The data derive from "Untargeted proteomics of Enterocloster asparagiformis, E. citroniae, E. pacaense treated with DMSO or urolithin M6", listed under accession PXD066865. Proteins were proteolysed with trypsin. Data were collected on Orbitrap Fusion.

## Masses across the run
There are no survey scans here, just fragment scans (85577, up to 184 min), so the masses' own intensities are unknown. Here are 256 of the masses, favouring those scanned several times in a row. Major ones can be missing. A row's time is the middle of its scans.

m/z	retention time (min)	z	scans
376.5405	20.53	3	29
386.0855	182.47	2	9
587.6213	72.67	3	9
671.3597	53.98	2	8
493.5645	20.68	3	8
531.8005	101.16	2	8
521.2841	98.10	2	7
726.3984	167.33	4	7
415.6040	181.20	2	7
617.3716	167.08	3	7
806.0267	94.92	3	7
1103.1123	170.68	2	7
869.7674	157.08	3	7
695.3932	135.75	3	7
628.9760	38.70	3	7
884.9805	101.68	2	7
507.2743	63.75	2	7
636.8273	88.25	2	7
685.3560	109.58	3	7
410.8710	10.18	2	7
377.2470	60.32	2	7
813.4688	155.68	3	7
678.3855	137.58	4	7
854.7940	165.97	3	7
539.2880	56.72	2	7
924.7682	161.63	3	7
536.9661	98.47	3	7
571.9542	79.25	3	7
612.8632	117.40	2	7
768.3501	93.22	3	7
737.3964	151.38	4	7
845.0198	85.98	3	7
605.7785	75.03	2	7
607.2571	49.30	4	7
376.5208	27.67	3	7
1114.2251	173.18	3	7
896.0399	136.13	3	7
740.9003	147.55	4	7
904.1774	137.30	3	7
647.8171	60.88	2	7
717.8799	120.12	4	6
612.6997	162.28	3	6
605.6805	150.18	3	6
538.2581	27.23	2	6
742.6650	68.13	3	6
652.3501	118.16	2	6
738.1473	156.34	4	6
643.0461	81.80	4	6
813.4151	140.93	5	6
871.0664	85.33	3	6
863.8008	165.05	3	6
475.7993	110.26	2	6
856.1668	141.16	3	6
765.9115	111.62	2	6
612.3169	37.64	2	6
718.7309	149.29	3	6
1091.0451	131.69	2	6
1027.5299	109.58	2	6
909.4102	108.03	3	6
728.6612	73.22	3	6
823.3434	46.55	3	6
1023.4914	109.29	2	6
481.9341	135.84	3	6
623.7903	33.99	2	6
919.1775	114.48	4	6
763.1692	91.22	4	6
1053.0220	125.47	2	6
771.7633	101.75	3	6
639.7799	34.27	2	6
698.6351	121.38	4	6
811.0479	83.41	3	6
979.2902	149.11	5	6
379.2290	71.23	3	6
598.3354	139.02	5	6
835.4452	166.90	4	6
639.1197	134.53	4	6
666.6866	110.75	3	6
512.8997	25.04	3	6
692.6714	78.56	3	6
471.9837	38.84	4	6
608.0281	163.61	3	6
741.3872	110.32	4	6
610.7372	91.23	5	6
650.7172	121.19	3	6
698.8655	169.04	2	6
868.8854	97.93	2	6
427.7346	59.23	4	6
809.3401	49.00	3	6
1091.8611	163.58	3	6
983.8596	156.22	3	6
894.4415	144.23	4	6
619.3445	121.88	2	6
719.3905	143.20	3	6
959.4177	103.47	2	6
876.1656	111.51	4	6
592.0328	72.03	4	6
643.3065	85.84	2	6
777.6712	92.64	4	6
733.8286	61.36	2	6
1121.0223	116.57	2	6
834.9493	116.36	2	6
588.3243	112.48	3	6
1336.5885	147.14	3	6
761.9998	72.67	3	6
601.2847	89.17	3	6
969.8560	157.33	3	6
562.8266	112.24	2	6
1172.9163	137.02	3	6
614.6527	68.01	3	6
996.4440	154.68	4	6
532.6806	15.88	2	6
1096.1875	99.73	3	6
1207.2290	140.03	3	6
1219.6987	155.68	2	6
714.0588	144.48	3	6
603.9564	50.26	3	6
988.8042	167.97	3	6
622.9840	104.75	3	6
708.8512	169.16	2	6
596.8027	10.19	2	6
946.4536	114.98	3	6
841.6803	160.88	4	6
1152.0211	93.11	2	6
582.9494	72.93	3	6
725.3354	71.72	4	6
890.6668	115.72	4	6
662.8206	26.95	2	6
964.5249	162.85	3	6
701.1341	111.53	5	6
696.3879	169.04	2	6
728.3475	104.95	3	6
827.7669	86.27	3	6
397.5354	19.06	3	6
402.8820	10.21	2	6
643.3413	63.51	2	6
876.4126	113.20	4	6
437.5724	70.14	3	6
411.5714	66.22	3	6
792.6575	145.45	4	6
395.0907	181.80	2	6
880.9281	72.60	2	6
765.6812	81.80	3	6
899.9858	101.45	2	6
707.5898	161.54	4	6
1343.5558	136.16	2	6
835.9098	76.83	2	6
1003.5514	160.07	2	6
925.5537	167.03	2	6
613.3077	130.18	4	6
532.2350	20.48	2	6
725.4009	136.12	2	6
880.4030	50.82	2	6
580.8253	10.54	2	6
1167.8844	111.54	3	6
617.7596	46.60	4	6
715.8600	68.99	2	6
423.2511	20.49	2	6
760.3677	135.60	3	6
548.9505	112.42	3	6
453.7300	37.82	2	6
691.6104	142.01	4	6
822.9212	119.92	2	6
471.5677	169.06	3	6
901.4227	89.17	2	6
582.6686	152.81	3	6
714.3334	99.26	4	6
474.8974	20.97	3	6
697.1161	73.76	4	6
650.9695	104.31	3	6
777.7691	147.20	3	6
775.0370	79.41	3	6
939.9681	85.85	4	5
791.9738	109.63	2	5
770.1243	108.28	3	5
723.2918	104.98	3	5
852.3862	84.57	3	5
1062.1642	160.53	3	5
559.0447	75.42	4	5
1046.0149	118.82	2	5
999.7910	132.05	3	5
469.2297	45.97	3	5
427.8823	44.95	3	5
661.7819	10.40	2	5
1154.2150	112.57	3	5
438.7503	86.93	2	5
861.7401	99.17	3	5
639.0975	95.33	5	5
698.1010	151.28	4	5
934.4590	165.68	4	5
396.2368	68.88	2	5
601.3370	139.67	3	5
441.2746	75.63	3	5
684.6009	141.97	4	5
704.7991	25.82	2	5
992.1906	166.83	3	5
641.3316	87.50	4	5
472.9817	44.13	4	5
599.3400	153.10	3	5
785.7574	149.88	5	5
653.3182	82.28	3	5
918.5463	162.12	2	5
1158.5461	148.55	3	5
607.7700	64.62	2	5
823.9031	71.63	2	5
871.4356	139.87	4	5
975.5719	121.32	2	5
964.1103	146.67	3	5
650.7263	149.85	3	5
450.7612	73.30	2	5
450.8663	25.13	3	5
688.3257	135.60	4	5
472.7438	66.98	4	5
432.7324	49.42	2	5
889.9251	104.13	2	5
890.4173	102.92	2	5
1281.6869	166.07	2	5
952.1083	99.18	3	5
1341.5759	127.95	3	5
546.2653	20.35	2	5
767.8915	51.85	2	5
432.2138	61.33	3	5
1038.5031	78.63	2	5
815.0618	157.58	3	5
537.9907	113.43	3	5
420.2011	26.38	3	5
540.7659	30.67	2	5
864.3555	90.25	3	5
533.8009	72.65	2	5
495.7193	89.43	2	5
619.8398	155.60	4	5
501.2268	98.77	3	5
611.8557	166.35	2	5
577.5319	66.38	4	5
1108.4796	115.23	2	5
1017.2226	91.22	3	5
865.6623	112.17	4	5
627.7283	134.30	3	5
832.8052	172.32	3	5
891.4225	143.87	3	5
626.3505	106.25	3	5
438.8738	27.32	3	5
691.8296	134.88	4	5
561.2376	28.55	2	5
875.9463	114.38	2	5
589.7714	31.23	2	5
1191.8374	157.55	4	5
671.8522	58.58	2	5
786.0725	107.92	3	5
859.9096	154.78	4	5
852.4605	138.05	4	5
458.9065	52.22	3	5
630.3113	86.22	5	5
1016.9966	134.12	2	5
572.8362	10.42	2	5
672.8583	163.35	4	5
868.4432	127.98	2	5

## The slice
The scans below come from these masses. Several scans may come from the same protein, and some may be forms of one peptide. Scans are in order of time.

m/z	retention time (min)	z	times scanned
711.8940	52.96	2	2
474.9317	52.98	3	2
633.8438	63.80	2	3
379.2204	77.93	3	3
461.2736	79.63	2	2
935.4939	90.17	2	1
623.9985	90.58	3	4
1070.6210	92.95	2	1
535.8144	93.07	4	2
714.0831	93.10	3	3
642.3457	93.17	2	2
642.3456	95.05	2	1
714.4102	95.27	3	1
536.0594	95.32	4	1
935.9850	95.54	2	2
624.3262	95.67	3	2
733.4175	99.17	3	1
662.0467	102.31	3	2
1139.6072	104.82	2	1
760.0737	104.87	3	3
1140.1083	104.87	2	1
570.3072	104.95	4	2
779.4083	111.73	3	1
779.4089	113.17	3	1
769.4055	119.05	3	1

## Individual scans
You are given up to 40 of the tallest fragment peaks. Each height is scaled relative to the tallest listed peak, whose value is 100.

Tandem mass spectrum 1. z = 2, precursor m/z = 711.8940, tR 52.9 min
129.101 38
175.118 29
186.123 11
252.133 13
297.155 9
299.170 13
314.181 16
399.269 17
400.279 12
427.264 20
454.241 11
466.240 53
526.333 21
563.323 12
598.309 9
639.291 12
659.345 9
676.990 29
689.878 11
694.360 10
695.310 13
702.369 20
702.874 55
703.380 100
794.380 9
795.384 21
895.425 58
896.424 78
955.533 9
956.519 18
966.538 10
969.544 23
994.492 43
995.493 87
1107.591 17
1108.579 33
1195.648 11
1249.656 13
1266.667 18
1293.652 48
Peptide call: RAPEGTGIIAGGPAR (0.90)
Peak assignments:
- 175.118: y1
- 299.170: internal IAGG
- 454.241: b4
- 703.380: precursor-NH3 2+
- 966.538: b10
- 969.544: y11
- 1195.648: y13
- 1249.656: y14-NH3
- 1266.667: y14

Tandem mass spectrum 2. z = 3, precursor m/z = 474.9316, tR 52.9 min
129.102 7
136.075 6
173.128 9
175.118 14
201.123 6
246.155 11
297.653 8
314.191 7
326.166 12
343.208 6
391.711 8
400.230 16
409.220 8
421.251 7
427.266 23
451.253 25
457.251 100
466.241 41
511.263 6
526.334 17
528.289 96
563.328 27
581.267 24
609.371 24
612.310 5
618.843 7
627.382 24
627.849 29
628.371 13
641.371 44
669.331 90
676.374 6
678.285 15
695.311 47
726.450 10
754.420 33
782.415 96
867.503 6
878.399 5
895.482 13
Peptide call: RAPEGTGIIAGGPAR (0.99)
Peak assignments:
- 175.118: y1
- 246.155: y2
- 297.653: b6-H2O 2+
- 326.166: b7-H2O 2+
- 343.208: y3
- 391.711: b8 2+
- 400.230: y4
- 457.251: y5
- 511.263: b5
- 528.289: y6
- 612.310: b6
- 641.371: y7
- 669.331: b7
- 754.420: a8
- 782.415: b8
Looks chimeric with: KGQIVTVNDGYAR/3 at m/z 474.26, with y3 409.220, b4 427.266, y4 466.241, b5 526.334, y5 581.267, b6 627.382, y6 695.311, b7 726.450

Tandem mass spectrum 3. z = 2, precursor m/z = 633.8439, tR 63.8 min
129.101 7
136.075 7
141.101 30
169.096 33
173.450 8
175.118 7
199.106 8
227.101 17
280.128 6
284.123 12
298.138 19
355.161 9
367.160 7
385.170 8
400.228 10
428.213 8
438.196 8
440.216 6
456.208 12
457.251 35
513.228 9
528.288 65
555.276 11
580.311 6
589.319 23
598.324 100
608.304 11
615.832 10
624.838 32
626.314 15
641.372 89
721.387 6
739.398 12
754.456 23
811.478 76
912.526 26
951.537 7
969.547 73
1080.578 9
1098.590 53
Compared with scan 2, this peptide measures about 156.10 Da lighter. Recurring here: scan 2's y1, y4, y5, y6 and y7. Moved by the same mass: that scan's b5 to 355.161 (b4 here), b6 to 456.208 (b5 here), b7 to 513.228 (b6 here), b8 to 626.314 (b7 here).
Peptide call: APEGTGIIAGGPAR (0.99)
Peak assignments:
- 141.101: a2
- 169.096: b2
- 175.118: y1
- 199.106: internal PE-CO
- 227.101: internal PE
- 280.128: b3-H2O
- 284.123: internal PEG
- 298.138: b3
- 355.161: b4
- 385.170: internal PEGT
- 400.228: y4
- 428.213: a5
- 438.196: b5-H2O
- 456.208: b5
- 457.251: y5
- 513.228: b6
- 528.288: y6
- 555.276: internal PEGTGI
- 589.319: y13-H2O 2+
- 598.324: y13 2+
- 608.304: b7-H2O
- 624.838: precursor-H2O 2+
- 626.314: b7
- 641.372: y7
- 721.387: b8-H2O
- 739.398: b8
- 754.456: y8
- 811.478: y9
- 912.526: y10
- 951.537: y11-H2O
- 969.547: y11
- 1080.578: y12-H2O
- 1098.590: y12

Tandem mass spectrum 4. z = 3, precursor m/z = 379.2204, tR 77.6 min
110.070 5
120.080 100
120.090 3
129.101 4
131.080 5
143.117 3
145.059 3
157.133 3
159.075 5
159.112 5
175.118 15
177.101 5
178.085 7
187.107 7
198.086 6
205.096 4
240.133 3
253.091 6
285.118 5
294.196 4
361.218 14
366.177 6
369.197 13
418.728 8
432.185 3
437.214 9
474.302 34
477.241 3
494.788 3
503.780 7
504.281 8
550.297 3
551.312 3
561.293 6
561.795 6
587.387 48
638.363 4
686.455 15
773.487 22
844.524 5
Peptide call: FGSASVLLK[Carboxymethyl]R (0.75) or another sequence or form (0.25)
Peak assignments:
- 120.080: Imm-F
- 131.080: internal SA-CO
- 145.059: internal GS
- 159.075: internal SA
- 159.112: internal SV-CO
- 175.118: y1
- 177.101: a2
- 187.107: internal SV
- 205.096: b2
- 294.196: y4 2+
- 361.218: y2
- 432.185: b5-H2O
- 474.302: y3
- 494.788: y9 2+
- 587.387: y4
- 686.455: y5
- 773.487: y6
- 844.524: y7

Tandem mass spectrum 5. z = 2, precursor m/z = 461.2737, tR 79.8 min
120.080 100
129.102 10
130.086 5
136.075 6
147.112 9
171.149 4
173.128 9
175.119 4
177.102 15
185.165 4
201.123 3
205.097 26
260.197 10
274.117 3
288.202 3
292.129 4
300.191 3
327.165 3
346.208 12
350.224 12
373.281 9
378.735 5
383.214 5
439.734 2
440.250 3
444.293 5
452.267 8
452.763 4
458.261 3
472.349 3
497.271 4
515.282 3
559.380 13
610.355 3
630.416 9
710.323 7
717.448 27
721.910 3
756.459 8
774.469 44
Peptide call: FGSASVLLK (0.99)
Peak assignments:
- 120.080: Imm-F
- 129.102: y1-H2O
- 130.086: y1-NH3
- 147.112: y1
- 177.102: a2
- 205.097: b2
- 260.197: y2
- 274.117: b3-H2O
- 292.129: b3
- 300.191: internal SVL
- 350.224: y7-H2O 2+
- 373.281: y3
- 378.735: y8-H2O 2+
- 452.267: precursor-H2O 2+
- 452.763: precursor-NH3 2+
- 472.349: y4
- 559.380: y5
- 630.416: y6
- 717.448: y7
- 756.459: y8-H2O
- 774.469: y8

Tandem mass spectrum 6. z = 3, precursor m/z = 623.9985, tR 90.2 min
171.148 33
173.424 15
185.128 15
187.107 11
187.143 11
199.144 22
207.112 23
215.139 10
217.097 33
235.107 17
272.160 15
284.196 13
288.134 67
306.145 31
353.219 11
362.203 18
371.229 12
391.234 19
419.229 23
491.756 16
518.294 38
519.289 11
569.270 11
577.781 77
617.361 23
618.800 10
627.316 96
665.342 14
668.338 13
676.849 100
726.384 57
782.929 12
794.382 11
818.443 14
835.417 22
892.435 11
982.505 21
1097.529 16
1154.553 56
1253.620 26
Peptide call: FSALVVVGDGNGHVGVGTGK (0.99)
Peak assignments:
- 171.148: internal VV-CO
- 185.128: internal AL
- 187.107: y2-NH3
- 199.144: internal VV
- 207.112: a2
- 217.097: b2-H2O
- 235.107: b2
- 272.160: internal SAL
- 284.196: internal ALV
- 288.134: b3-H2O
- 306.145: b3
- 362.203: y4
- 371.229: internal SALV
- 391.234: a4
- 419.229: b4
- 491.756: y11 2+
- 518.294: b5
- 569.270: y13-NH3 2+
- 577.781: y13 2+
- 617.361: b6
- 618.800: b13-NH3 2+
- 627.316: b13 2+
- 668.338: b14-NH3 2+
- 676.849: b14 2+
- 726.384: y16 2+
- 782.929: y17 2+
- 818.443: y18 2+
- 982.505: y11
- 1097.529: y12
- 1154.553: y13
- 1253.620: b13

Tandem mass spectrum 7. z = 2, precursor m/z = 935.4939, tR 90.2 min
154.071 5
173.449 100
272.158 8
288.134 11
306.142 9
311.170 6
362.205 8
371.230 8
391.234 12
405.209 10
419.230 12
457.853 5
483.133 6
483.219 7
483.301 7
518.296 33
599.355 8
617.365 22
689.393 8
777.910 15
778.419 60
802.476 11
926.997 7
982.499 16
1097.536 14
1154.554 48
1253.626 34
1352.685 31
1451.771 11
The same neutral mass as scan 6, in a different charge state and at about the same time. Shared peaks include scan 6's b4, b5, b6, b13, y4, y11, y12 and y13.
Peptide call: FSALVVVGDGNGHVGVGTGK (0.99)
Peak assignments:
- 272.158: internal SAL
- 288.134: b3-H2O
- 306.142: b3
- 362.205: y4
- 371.230: internal SALV
- 391.234: a4
- 419.230: b4
- 518.296: b5
- 599.355: b6-H2O
- 617.365: b6
- 926.997: precursor-NH3 2+
- 982.499: y11
- 1097.536: y12
- 1154.554: y13
- 1253.626: b13
- 1352.685: b14
- 1451.771: y16

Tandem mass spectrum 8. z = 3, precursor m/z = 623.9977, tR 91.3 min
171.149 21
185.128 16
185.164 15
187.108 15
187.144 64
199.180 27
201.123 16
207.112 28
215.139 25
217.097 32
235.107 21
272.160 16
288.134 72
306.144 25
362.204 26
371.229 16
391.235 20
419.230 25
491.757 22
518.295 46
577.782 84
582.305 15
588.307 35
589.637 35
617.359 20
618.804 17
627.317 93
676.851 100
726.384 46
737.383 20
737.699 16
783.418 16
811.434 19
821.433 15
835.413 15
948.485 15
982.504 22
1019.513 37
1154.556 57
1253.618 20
Same neutral mass as scan 7, in a different charge state. The peaks in common include scan 7's b3, b4, b5, b6, b13, y4, y11 and y13.
Peptide call: FSALVVVGDGNGHVGVGTGK (0.99)
Peak assignments:
- 185.128: internal AL
- 187.108: y2-NH3
- 207.112: a2
- 217.097: b2-H2O
- 235.107: b2
- 272.160: internal SAL
- 288.134: b3-H2O
- 306.144: b3
- 362.204: y4
- 371.229: internal SALV
- 391.235: a4
- 419.230: b4
- 491.757: y11 2+
- 518.295: b5
- 577.782: y13 2+
- 617.359: b6
- 618.804: b13-NH3 2+
- 627.317: b13 2+
- 676.851: b14 2+
- 726.384: y16 2+
- 811.434: y9
- 982.504: y11
- 1154.556: y13
- 1253.618: b13

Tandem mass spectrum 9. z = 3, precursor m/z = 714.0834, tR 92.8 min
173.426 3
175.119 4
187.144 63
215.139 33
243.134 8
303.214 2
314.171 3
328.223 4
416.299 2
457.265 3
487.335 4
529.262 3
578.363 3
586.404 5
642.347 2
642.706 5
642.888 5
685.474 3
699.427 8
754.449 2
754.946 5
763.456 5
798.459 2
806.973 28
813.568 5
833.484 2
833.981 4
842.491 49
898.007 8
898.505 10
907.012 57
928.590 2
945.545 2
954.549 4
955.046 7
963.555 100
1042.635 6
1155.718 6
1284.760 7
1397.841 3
Peptide call: TIIEASQLELNDKVVAIKR (0.99)
Peak assignments:
- 175.119: y1
- 187.144: a2
- 215.139: b2
- 243.134: internal IE
- 303.214: y2
- 314.171: internal IEA
- 328.223: b3
- 416.299: y3
- 457.265: b4
- 487.335: y4
- 578.363: y10 2+
- 586.404: y5
- 642.706: y17 3+
- 642.888: y11 2+
- 685.474: y6
- 699.427: y12 2+
- 754.449: y13-H2O 2+
- 754.946: y13-NH3 2+
- 763.456: y13 2+
- 798.459: y14-NH3 2+
- 806.973: y14 2+
- 813.568: y7
- 833.484: y15-H2O 2+
- 833.981: y15-NH3 2+
- 842.491: y15 2+
- 898.007: y16-H2O 2+
- 898.505: y16-NH3 2+
- 907.012: y16 2+
- 928.590: y8
- 954.549: y17-H2O 2+
- 955.046: y17-NH3 2+
- 963.555: y17 2+
- 1042.635: y9
- 1155.718: y10
- 1284.760: y11
- 1397.841: y12

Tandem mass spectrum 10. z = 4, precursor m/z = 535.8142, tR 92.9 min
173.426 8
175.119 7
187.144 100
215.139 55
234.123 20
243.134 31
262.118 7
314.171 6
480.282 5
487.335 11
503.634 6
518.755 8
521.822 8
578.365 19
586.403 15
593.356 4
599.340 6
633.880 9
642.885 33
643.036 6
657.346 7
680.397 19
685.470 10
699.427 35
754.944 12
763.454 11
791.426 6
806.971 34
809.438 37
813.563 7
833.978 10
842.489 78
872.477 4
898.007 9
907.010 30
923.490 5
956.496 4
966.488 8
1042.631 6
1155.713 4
Same neutral mass as scan 9, at another charge and at about the same time. Recurring here: scan 9's y10, y10 2+, y11 2+, y12 2+, y13 2+, y14 2+, y15 2+ and y16 2+.
Peptide call: TIIEASQLELNDKVVAIKR (0.99)
Peak assignments:
- 175.119: y1
- 187.144: a2
- 215.139: b2
- 243.134: internal IE
- 314.171: internal IEA
- 487.335: y4
- 521.822: y9 2+
- 578.365: y10 2+
- 586.403: y5
- 633.880: y11-H2O 2+
- 642.885: y11 2+
- 680.397: y18 3+
- 685.470: y6
- 699.427: y12 2+
- 754.944: y13-NH3 2+
- 763.454: y13 2+
- 806.971: y14 2+
- 813.563: y7
- 833.978: y15-NH3 2+
- 842.489: y15 2+
- 898.007: y16-H2O 2+
- 907.010: y16 2+
- 1042.631: y9
- 1155.713: y10

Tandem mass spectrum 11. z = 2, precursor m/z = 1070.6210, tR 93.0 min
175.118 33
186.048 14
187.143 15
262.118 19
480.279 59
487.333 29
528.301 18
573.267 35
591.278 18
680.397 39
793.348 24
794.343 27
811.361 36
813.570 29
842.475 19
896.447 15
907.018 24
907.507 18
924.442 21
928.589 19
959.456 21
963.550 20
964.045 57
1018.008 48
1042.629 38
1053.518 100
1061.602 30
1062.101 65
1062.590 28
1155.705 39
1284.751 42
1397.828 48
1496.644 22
Same neutral mass as scan 10, in a different charge state and at about the same time. The peaks in common include scan 10's y1, y4, y7, y9, y10, y15 2+ and y16 2+.
Peptide call: TIIEASQLELNDKVVAIKR (0.99)
Peak assignments:
- 175.118: y1
- 187.143: a2
- 487.333: y4
- 528.301: b5
- 813.570: y7
- 842.475: y15 2+
- 907.018: y16 2+
- 928.589: y8
- 963.550: y17 2+
- 1042.629: y9
- 1061.602: precursor-H2O 2+
- 1062.101: precursor-NH3 2+
- 1155.705: y10
- 1284.751: y11
- 1397.828: y12

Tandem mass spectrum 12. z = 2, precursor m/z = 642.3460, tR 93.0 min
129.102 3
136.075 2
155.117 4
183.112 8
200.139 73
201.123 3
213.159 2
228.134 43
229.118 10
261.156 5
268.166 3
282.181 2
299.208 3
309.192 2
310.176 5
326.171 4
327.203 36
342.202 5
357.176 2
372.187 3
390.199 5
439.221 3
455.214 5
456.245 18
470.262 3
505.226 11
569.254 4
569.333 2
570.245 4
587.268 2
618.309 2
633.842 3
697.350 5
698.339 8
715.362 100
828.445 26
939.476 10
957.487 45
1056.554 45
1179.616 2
Peptide call: NLVEIPIDENK (0.99)
Peak assignments:
- 129.102: y1-H2O
- 200.139: a2
- 201.123: internal VE-CO
- 213.159: internal LV
- 228.134: b2
- 229.118: internal VE
- 261.156: y2
- 299.208: a3
- 309.192: b3-H2O
- 310.176: b3-NH3
- 326.171: internal PID
- 327.203: b3
- 342.202: internal LVE
- 372.187: y3-H2O
- 390.199: y3
- 439.221: b4-NH3
- 455.214: internal PIDE
- 456.245: b4
- 505.226: y4
- 569.254: internal PIDEN
- 569.333: b5
- 618.309: y5
- 697.350: y6-H2O
- 698.339: y6-NH3
- 715.362: y6
- 828.445: y7
- 939.476: y8-H2O
- 957.487: y8
- 1056.554: y9

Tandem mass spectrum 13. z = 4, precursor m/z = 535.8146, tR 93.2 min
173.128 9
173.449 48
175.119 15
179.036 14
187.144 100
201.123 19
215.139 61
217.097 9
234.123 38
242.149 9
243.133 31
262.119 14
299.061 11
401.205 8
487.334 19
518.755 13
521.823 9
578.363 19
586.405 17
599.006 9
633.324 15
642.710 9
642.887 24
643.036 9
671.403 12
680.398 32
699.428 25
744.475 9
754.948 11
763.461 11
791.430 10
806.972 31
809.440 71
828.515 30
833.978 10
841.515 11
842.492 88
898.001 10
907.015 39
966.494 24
The same neutral mass as scan 9, at another charge and at about the same time. Recurring here: scan 9's y10 2+, y11 2+, y12 2+, y13 2+, y14 2+, y15 2+, y16 2+ and y17 3+.
Peptide call: TIIEASQLELNDKVVAIKR (0.99)
Peak assignments:
- 175.119: y1
- 187.144: a2
- 215.139: b2
- 242.149: internal QL
- 243.133: internal IE
- 401.205: internal IEAS
- 487.334: y4
- 521.823: y9 2+
- 578.363: y10 2+
- 586.405: y5
- 642.710: y17 3+
- 642.887: y11 2+
- 680.398: y18 3+
- 699.428: y12 2+
- 754.948: y13-NH3 2+
- 763.461: y13 2+
- 806.972: y14 2+
- 833.978: y15-NH3 2+
- 842.492: y15 2+
- 898.001: y16-H2O 2+
- 907.015: y16 2+

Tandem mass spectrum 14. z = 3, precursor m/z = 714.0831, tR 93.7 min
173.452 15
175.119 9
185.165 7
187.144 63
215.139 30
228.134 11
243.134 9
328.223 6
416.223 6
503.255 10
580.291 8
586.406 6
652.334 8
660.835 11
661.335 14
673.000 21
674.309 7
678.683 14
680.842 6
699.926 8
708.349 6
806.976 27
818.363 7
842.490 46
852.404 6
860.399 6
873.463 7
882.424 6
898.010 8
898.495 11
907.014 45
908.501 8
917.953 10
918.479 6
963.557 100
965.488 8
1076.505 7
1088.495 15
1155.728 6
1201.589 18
Same neutral mass as scan 11, at another charge. The peaks in common include scan 11's y1, y10, y15 2+, y16 2+ and y17 2+.
Peptide call: TIIEASQLELNDKVVAIKR (0.90)
Peak assignments:
- 175.119: y1
- 187.144: a2
- 215.139: b2
- 228.134: internal LN
- 243.134: internal IE
- 328.223: b3
- 586.406: y5
- 806.976: y14 2+
- 842.490: y15 2+
- 898.010: y16-H2O 2+
- 898.495: y16-NH3 2+
- 907.014: y16 2+
- 963.557: y17 2+
- 1155.728: y10

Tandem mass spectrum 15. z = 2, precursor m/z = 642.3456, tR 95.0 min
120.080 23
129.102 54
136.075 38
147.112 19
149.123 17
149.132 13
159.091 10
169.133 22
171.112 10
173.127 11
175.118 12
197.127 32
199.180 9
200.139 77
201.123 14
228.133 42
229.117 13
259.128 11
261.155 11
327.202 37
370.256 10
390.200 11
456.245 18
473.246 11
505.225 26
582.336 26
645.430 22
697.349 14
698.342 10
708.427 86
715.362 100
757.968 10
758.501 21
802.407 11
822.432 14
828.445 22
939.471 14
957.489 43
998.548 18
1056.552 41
The same precursor as scan 12, but 2 min later. Shared peaks include that scan's b4, y2, y3, y4, y6, y7, y8 and y9.
Peptide call: NLVEIPIDENK (0.99)
Peak assignments:
- 129.102: y1-H2O
- 147.112: y1
- 200.139: a2
- 201.123: internal VE-CO
- 228.133: b2
- 229.117: internal VE
- 261.155: y2
- 327.202: b3
- 390.200: y3
- 456.245: b4
- 505.225: y4
- 697.349: y6-H2O
- 715.362: y6
- 828.445: y7
- 939.471: y8-H2O
- 957.489: y8
- 1056.552: y9

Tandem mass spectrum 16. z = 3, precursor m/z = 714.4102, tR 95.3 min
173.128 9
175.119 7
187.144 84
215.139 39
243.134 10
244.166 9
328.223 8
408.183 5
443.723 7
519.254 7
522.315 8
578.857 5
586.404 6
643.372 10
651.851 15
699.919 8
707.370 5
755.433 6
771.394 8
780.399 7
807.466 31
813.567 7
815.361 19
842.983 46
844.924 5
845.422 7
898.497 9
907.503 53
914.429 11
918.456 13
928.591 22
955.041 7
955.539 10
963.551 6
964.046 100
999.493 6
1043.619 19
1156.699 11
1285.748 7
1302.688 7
Compared with scan 13, the neutral mass is about 0.98 Da heavier. Recurring here: that scan's b2, y1 and y5. Moved by the same mass, divided by the ion's charge: that scan's y9 2+ to 522.315, y10 2+ to 578.857, y11 2+ to 643.372, y12 2+ to 699.919, y14 2+ to 807.466.
Peptide call: TIIEASQLELN[Deamidated]DKVVAIKR (0.99)
Peak assignments:
- 175.119: y1
- 187.144: a2
- 215.139: b2
- 243.134: internal IE
- 328.223: b3
- 522.315: y9 2+
- 578.857: y10 2+
- 586.404: y5
- 643.372: y11 2+
- 699.919: y12 2+
- 755.433: y13-NH3 2+
- 807.466: y14 2+
- 813.567: y7
- 842.983: y15 2+
- 898.497: y16-H2O 2+
- 907.503: y16 2+
- 928.591: y8
- 955.041: y17-H2O 2+
- 955.539: y17-NH3 2+
- 964.046: y17 2+
- 1043.619: y9
- 1156.699: y10
- 1285.748: y11

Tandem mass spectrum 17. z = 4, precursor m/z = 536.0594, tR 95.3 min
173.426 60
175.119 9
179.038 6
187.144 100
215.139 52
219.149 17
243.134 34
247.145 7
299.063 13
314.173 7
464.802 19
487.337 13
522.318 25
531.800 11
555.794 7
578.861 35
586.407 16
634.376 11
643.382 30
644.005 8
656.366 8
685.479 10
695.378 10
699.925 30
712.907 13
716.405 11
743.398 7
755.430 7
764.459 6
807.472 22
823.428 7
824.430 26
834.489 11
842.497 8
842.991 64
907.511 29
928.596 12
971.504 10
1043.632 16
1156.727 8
Same neutral mass as scan 16, at another charge and at about the same time. Shared peaks include that scan's y9, y9 2+, y10 2+, y11 2+, y12 2+, y14 2+, y15 2+ and y16 2+.
Peptide call: TIIEASQLELN[Deamidated]DKVVAIKR (0.99)
Peak assignments:
- 175.119: y1
- 187.144: a2
- 215.139: b2
- 243.134: internal IE
- 314.173: internal IEA
- 464.802: y8 2+
- 487.337: y4
- 522.318: y9 2+
- 531.800: precursor-NH3 4+
- 578.861: y10 2+
- 586.407: y5
- 634.376: y11-H2O 2+
- 643.382: y11 2+
- 685.479: y6
- 699.925: y12 2+
- 743.398: b7
- 755.430: y13-NH3 2+
- 807.472: y14 2+
- 834.489: y15-NH3 2+
- 842.991: y15 2+
- 907.511: y16 2+
- 928.596: y8
- 1043.632: y9
- 1156.727: y10

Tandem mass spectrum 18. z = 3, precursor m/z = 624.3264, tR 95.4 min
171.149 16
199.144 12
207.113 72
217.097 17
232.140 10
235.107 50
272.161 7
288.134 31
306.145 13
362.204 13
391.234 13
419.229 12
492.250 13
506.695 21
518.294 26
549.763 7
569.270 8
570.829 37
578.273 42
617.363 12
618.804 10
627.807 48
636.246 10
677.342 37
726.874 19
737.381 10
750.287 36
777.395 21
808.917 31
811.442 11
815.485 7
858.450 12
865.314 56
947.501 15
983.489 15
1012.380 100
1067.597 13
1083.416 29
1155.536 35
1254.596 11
Compared with scan 6, this peptide measures about 0.98 Da heavier. The peaks in common include scan 6's b2, b3, b4, b5, b6 and y4. Shifted by that mass, divided by the ion's charge: that scan's b13 to 1254.596, b13 2+ to 627.807, b14 2+ to 677.342, y11 to 983.489, y11 2+ to 492.250.
Peptide call: FSALVVVGDGN[Deamidated]GHVGVGTGK (0.95)
Peak assignments:
- 171.149: internal VV-CO
- 199.144: internal VV
- 207.113: a2
- 217.097: b2-H2O
- 235.107: b2
- 272.161: internal SAL
- 288.134: b3-H2O
- 306.145: b3
- 362.204: y4
- 391.234: a4
- 419.229: b4
- 492.250: y11 2+
- 518.294: b5
- 549.763: y12 2+
- 569.270: y13-H2O 2+
- 578.273: y13 2+
- 617.363: b6
- 618.804: b13-H2O 2+
- 627.807: b13 2+
- 677.342: b14 2+
- 726.874: y16 2+
- 811.442: y9
- 983.489: y11
- 1155.536: y13
- 1254.596: b13

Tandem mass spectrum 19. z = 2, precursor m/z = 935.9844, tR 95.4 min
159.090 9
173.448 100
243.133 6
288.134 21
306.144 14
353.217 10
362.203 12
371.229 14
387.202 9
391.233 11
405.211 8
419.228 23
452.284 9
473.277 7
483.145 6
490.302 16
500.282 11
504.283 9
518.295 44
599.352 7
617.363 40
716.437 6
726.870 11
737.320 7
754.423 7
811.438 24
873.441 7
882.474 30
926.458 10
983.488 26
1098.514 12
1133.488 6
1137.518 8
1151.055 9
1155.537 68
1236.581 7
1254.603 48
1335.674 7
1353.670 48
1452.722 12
The same neutral mass as scan 18, in a different charge state and at about the same time. The peaks in common include scan 18's b5, b6, b13, y4, y9, y11, y13 and y16 2+.
Peptide call: FSALVVVGDGN[Deamidated]GHVGVGTGK (0.98)
Peak assignments:
- 288.134: b3-H2O
- 306.144: b3
- 362.203: y4
- 371.229: internal SALV
- 391.233: a4
- 419.228: b4
- 490.302: a5
- 500.282: b5-H2O
- 518.295: b5
- 599.352: b6-H2O
- 617.363: b6
- 716.437: b7
- 726.870: y16 2+
- 754.423: y8
- 811.438: y9
- 926.458: y10
- 983.488: y11
- 1098.514: y12
- 1137.518: y13-H2O
- 1155.537: y13
- 1236.581: b13-H2O
- 1254.603: b13
- 1335.674: b14-H2O
- 1353.670: b14
- 1452.722: y16

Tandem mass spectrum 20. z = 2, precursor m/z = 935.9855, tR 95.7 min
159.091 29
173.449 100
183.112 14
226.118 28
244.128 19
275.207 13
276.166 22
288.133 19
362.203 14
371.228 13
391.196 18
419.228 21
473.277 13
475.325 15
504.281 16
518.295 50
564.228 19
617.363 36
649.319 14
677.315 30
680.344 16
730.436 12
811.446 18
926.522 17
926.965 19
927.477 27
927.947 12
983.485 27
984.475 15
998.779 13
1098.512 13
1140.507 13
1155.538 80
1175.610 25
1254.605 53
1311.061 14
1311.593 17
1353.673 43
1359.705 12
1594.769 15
Same neutral mass as scan 18, in a different charge state and at about the same time. Recurring here: scan 18's b4, b5, b6, b13, y4, y9, y11 and y13.
Peptide call: FSALVVVGDGN[Deamidated]GHVGVGTGK (0.95)
Peak assignments:
- 288.133: b3-H2O
- 362.203: y4
- 371.228: internal SALV
- 419.228: b4
- 518.295: b5
- 617.363: b6
- 811.446: y9
- 927.477: precursor-NH3 2+
- 983.485: y11
- 1098.512: y12
- 1155.538: y13
- 1254.605: b13
- 1353.673: b14

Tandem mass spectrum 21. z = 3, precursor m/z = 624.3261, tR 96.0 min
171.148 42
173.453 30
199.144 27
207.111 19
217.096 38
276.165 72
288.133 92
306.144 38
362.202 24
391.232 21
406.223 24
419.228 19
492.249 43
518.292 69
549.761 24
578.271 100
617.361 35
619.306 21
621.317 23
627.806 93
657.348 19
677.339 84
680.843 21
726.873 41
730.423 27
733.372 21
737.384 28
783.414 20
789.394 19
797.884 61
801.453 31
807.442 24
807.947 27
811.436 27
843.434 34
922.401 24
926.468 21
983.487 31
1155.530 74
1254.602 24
Same neutral mass as scan 20, at another charge and at about the same time. The peaks in common include that scan's b4, b5, b6, b13, y4, y9, y11 and y13.
Peptide call: FSALVVVGDGN[Deamidated]GHVGVGTGK (0.99)
Peak assignments:
- 171.148: internal VV-CO
- 199.144: internal VV
- 207.111: a2
- 217.096: b2-H2O
- 288.133: b3-H2O
- 306.144: b3
- 362.202: y4
- 391.232: a4
- 406.223: y9 2+
- 419.228: b4
- 492.249: y11 2+
- 518.292: b5
- 549.761: y12 2+
- 578.271: y13 2+
- 617.361: b6
- 627.806: b13 2+
- 677.339: b14 2+
- 726.873: y16 2+
- 737.384: y8-NH3
- 783.414: y17 2+
- 811.436: y9
- 926.468: y10
- 983.487: y11
- 1155.530: y13
- 1254.602: b13

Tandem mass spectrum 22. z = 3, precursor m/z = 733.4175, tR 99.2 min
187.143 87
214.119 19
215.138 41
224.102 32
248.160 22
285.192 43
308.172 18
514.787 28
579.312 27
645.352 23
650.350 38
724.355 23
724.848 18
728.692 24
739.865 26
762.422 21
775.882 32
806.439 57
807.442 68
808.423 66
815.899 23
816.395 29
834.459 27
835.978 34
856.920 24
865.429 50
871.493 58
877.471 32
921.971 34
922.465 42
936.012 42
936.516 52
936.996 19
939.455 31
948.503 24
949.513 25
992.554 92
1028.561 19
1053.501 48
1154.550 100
Peptide call: TIIEASQLELNDK[Carboxymethyl]VVAIKR (0.20) or TIIEASQLELNDKVVAIK[Carboxymethyl]R (0.15) or another sequence or form (0.65)
The peaks do not settle the modification site.
Peak assignments for the first candidate:
- 187.143: a2
- 215.138: b2
- 285.192: y5-NH3 2+
- 835.978: y14 2+
- 871.493: y15 2+
- 936.012: y16 2+
- 936.516: y16 2+ M+1
- 992.554: y17 2+

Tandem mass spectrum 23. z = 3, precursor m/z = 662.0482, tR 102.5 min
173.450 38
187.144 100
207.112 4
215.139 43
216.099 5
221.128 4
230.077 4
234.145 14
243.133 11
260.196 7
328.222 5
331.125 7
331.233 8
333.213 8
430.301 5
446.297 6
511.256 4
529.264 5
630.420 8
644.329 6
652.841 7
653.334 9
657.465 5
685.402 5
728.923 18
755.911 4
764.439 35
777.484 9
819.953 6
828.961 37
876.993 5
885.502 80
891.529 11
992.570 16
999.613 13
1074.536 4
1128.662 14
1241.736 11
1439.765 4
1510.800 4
Against scan 11, this peptide measures about 156.10 Da lighter. Shifted by that mass: that scan's y4 to 331.233 (y3 here), y7 to 657.465 (y6 here), y10 to 999.613 (y9 here), y11 to 1128.662 (y10 here), y12 to 1241.736 (y11 here).
Peptide call: TIIEASQLELNDKVVAIK (0.99)
Peak assignments:
- 187.144: a2
- 215.139: b2
- 216.099: internal SQ
- 230.077: internal ND
- 243.133: internal IE
- 260.196: y2
- 328.222: b3
- 331.233: y3
- 430.301: y4
- 657.465: y6
- 685.402: y12 2+
- 728.923: y13 2+
- 764.439: y14 2+
- 819.953: y15-H2O 2+
- 828.961: y15 2+
- 876.993: y16-NH3 2+
- 885.502: y16 2+
- 992.570: precursor 2+
- 999.613: y9
- 1128.662: y10
- 1241.736: y11

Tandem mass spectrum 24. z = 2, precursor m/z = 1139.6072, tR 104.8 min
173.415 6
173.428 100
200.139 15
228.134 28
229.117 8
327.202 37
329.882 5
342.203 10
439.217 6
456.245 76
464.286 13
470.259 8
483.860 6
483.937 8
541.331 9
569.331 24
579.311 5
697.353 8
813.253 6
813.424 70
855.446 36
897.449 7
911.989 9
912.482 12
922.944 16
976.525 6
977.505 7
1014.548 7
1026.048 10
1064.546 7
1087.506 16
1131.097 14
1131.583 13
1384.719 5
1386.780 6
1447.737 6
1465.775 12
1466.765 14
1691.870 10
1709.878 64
Against scan 12, this peptide measures about 994.52 Da heavier. Recurring here: scan 12's b2, b3, b4 and b5. Shifted by that mass: that scan's y3 to 1384.719 (y12 here), y6 to 1709.878 (y15 here).
Peptide call: NLVEIPIDENKSIPHDFIGK (0.90)
Peak assignments:
- 200.139: a2
- 228.134: b2
- 229.117: internal VE
- 327.202: b3
- 342.203: internal LVE
- 439.217: b4-NH3
- 456.245: b4
- 464.286: y4
- 541.331: a5
- 569.331: b5
- 579.311: y5
- 697.353: internal PIDENK
- 813.424: y7
- 855.446: y15 2+
- 911.989: y16 2+
- 912.482: y16 2+ M+1
- 1026.048: y18 2+
- 1131.097: precursor-NH3 2+
- 1384.719: y12
- 1465.775: b13
- 1691.870: y15-H2O
- 1709.878: y15

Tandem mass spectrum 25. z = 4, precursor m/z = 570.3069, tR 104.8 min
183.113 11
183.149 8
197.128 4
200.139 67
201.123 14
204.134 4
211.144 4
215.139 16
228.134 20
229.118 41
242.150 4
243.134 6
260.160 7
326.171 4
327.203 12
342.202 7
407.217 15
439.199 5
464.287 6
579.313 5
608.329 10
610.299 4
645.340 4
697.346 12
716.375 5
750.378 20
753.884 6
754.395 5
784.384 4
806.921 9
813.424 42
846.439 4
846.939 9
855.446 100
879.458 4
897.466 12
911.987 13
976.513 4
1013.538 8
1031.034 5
Same neutral mass as scan 24, in a different charge state and at about the same time. The peaks in common include scan 24's b2, b3, y4, y5, y7, y15 2+ and y16 2+.
Peptide call: NLVEIPIDENKSIPHDFIGK (0.99)
Peak assignments:
- 183.113: internal SI-H2O
- 183.149: internal IP-CO
- 200.139: a2
- 201.123: internal SI
- 204.134: y2
- 211.144: internal IP
- 215.139: internal EI-CO
- 228.134: b2
- 229.118: internal VE
- 243.134: internal EI
- 326.171: internal PID
- 327.203: b3
- 342.202: internal LVE
- 407.217: y7 2+
- 464.287: y4
- 579.313: y5
- 608.329: y16 3+
- 610.299: internal PHDFI
- 716.375: y6
- 750.378: y13 2+
- 806.921: y14 2+
- 813.424: y7
- 846.439: y15-H2O 2+
- 846.939: y15-NH3 2+
- 855.446: y15 2+
- 911.987: y16 2+
- 976.513: y17 2+
- 1013.538: y9

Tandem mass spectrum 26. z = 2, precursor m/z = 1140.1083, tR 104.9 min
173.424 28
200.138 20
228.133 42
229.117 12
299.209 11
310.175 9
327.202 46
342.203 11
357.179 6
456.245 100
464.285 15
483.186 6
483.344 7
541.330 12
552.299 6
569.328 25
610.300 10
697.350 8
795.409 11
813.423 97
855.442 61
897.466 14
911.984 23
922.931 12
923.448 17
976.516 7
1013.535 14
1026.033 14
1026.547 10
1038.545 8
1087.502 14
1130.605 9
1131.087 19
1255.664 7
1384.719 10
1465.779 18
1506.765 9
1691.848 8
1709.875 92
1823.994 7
Peptide call: NLVEIPIDENKSIPHDFIGK isolated at M+1 (0.90)
Peak assignments:
- 200.138: a2
- 228.133: b2
- 229.117: internal VE
- 299.209: a3
- 310.175: b3-NH3
- 327.202: b3
- 342.203: internal LVE
- 456.245: b4
- 464.285: y4
- 541.330: a5
- 552.299: b5-NH3
- 569.328: b5
- 610.300: internal PHDFI
- 697.350: internal PIDENK
- 795.409: y7-H2O
- 813.423: y7
- 855.442: y15 2+
- 911.984: y16 2+
- 976.516: y17 2+
- 1013.535: y9
- 1026.033: y18 2+
- 1130.605: precursor-H2O 2+
- 1131.087: precursor-NH3 2+
- 1255.664: y11
- 1384.719: y12
- 1465.779: b13
- 1691.848: y15-H2O
- 1709.875: y15

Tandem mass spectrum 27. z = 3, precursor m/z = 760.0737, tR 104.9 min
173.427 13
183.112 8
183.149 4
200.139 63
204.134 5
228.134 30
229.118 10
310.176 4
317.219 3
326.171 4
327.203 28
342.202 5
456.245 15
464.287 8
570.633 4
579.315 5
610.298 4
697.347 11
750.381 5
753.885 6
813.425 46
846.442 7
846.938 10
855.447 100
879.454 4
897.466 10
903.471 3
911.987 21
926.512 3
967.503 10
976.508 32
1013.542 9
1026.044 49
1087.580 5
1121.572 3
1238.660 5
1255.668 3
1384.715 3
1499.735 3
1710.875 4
The same neutral mass as scan 24, in a different charge state and at about the same time. The peaks in common include that scan's b4, y4, y5, y7, y12, y15 2+, y16 2+ and y18 2+.
Peptide call: NLVEIPIDENKSIPHDFIGK (0.99)
Peak assignments:
- 200.139: a2
- 204.134: y2
- 228.134: b2
- 229.118: internal VE
- 310.176: b3-NH3
- 317.219: y3
- 326.171: internal PID
- 327.203: b3
- 342.202: internal LVE
- 456.245: b4
- 464.287: y4
- 579.315: y5
- 610.298: internal PHDFI
- 697.347: internal PIDENK
- 750.381: y13 2+
- 813.425: y7
- 846.442: y15-H2O 2+
- 846.938: y15-NH3 2+
- 855.447: y15 2+
- 903.471: y16-NH3 2+
- 911.987: y16 2+
- 926.512: y8
- 967.503: y17-H2O 2+
- 976.508: y17 2+
- 1013.542: y9
- 1026.044: y18 2+
- 1238.660: y11-NH3
- 1255.668: y11
- 1384.715: y12
- 1499.735: y13

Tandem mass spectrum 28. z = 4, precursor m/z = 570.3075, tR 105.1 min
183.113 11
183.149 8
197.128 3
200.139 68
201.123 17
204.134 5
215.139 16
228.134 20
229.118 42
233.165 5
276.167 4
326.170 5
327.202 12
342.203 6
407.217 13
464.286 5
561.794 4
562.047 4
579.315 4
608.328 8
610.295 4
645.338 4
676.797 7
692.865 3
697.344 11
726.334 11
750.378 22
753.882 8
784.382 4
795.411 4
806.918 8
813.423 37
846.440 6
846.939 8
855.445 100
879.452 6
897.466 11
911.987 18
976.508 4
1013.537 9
The same neutral mass as scan 24, in a different charge state and at about the same time. Recurring here: that scan's b2, b3, y4, y5, y7, y15 2+ and y16 2+.
Peptide call: NLVEIPIDENKSIPHDFIGK (0.99)
Peak assignments:
- 183.113: internal SI-H2O
- 200.139: a2
- 201.123: internal SI
- 204.134: y2
- 228.134: b2
- 229.118: internal VE
- 326.170: internal PID
- 327.202: b3
- 342.203: internal LVE
- 407.217: y7 2+
- 464.286: y4
- 579.315: y5
- 608.328: y16 3+
- 610.295: internal PHDFI
- 692.865: y12 2+
- 750.378: y13 2+
- 795.411: y7-H2O
- 806.918: y14 2+
- 813.423: y7
- 846.440: y15-H2O 2+
- 846.939: y15-NH3 2+
- 855.445: y15 2+
- 911.987: y16 2+
- 976.508: y17 2+
- 1013.537: y9

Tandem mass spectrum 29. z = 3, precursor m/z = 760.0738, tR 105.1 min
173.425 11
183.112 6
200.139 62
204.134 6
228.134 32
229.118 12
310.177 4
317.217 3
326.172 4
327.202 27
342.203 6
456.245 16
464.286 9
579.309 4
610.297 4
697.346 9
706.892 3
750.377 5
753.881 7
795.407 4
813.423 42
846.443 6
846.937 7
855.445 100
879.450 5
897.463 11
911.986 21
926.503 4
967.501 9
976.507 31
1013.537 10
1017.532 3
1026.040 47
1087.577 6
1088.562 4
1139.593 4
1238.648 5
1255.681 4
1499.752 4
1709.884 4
The same neutral mass as scan 24, at another charge and at about the same time. The peaks in common include scan 24's b4, y4, y5, y7, y15, y15 2+, y16 2+ and y18 2+.
Peptide call: NLVEIPIDENKSIPHDFIGK (0.99)
Peak assignments:
- 200.139: a2
- 204.134: y2
- 228.134: b2
- 229.118: internal VE
- 310.177: b3-NH3
- 317.217: y3
- 326.172: internal PID
- 327.202: b3
- 342.203: internal LVE
- 456.245: b4
- 464.286: y4
- 579.309: y5
- 610.297: internal PHDFI
- 697.346: internal PIDENK
- 750.377: y13 2+
- 795.407: y7-H2O
- 813.423: y7
- 846.443: y15-H2O 2+
- 846.937: y15-NH3 2+
- 855.445: y15 2+
- 911.986: y16 2+
- 926.503: y8
- 967.501: y17-H2O 2+
- 976.507: y17 2+
- 1013.537: y9
- 1017.532: y18-NH3 2+
- 1026.040: y18 2+
- 1238.648: y11-NH3
- 1255.681: y11
- 1499.752: y13
- 1709.884: y15

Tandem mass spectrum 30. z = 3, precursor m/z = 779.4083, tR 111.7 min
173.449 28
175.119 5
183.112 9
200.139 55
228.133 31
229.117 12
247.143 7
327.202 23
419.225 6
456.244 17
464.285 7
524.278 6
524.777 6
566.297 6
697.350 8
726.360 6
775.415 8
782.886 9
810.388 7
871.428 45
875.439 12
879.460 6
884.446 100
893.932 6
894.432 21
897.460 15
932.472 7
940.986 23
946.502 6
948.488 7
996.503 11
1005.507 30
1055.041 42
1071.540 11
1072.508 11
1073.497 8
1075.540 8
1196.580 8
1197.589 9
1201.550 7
Peptide call: no peptide assigned

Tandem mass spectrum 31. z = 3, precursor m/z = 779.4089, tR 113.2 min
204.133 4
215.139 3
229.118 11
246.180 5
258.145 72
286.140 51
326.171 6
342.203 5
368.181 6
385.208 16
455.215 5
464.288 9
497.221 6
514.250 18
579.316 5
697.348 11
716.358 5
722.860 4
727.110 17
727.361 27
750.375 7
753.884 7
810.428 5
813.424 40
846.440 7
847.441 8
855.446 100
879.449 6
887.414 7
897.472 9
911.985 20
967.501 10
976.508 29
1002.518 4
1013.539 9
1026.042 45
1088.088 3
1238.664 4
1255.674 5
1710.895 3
Peptide call: no peptide assigned

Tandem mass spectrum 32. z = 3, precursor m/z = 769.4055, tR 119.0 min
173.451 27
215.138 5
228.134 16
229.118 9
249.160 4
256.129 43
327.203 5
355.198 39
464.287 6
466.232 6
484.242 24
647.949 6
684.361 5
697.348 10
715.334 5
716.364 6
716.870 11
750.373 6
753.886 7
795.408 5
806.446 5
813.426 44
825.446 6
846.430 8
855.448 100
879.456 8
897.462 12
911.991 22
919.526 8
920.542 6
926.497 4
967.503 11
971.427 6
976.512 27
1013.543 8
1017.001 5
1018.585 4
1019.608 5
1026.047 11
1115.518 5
Against scan 28, this peptide measures about 27.99 Da heavier. Recurring here: that scan's y4, y7, y9, y13 2+, y15 2+, y16 2+ and y17 2+. Shifted by that mass: scan 28's b2 to 256.129, b3 to 355.198.
Peptide call: [Formyl]-NLVEIPIDENKSIPHDFIGK (0.85) or another sequence or form (0.15)
Peak assignments:
- 228.134: a2
- 229.118: internal VE
- 256.129: b2
- 327.203: a3
- 355.198: b3
- 464.287: y4
- 466.232: b4-H2O
- 484.242: b4
- 684.361: y18 3+
- 697.348: internal PIDENK
- 750.373: y13 2+
- 795.408: y7-H2O
- 813.426: y7
- 855.448: y15 2+
- 911.991: y16 2+
- 967.503: y17-H2O 2+
- 976.512: y17 2+
- 1013.543: y9
- 1026.047: y18 2+

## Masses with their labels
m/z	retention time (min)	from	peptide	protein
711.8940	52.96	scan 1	RAPEGTGIIAGGPAR	rpsE
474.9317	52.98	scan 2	RAPEGTGIIAGGPAR	rpsE
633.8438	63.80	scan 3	APEGTGIIAGGPAR	rpsE
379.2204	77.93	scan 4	FGSASVLLK[Carboxymethyl]R (uncertain)	rpsE, if the peptide is right
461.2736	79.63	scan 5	FGSASVLLK	rpsE
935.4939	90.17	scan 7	FSALVVVGDGNGHVGVGTGK	rpsE
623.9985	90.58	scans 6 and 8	FSALVVVGDGNGHVGVGTGK	rpsE
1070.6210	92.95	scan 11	TIIEASQLELNDKVVAIKR	rpsE
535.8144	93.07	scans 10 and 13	TIIEASQLELNDKVVAIKR	rpsE
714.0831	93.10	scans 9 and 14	TIIEASQLELNDKVVAIKR	rpsE
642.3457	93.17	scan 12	NLVEIPIDENK	rpsE
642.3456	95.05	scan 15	NLVEIPIDENK	rpsE
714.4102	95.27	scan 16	TIIEASQLELN[Deamidated]DKVVAIKR	rpsE
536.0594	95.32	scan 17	TIIEASQLELN[Deamidated]DKVVAIKR	rpsE
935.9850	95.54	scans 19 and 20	FSALVVVGDGN[Deamidated]GHVGVGTGK	rpsE
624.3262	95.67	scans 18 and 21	FSALVVVGDGN[Deamidated]GHVGVGTGK	rpsE
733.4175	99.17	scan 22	TIIEASQLELNDK[Carboxymethyl]VVAIKR (only a guess)	rpsE, if the peptide is right
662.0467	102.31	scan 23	TIIEASQLELNDKVVAIK	rpsE
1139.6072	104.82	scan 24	NLVEIPIDENKSIPHDFIGK	rpsE
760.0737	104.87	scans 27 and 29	NLVEIPIDENKSIPHDFIGK	rpsE
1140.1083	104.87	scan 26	NLVEIPIDENKSIPHDFIGK isolated at M+1	rpsE
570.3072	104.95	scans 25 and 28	NLVEIPIDENKSIPHDFIGK	rpsE
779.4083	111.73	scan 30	not assigned	-
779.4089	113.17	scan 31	not assigned	-
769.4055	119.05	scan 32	[Formyl]-NLVEIPIDENKSIPHDFIGK	rpsE

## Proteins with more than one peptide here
- Scans 1, 2, 3, 5, 6, 7, 8, 9, 10, 11, 12, 13, 14, 15, 16, 17, 18, 19, 20, 21, 23, 24, 25, 26, 27, 28, 29 and 32: 8 peptides of Small ribosomal subunit protein uS5 (rpsE, C0CVH0, [Clostridium] asparagiforme). These scans cover residues 4-22, 35-54 and 72-115 of its 169 residues. Scans 4 and 22 may belong here too.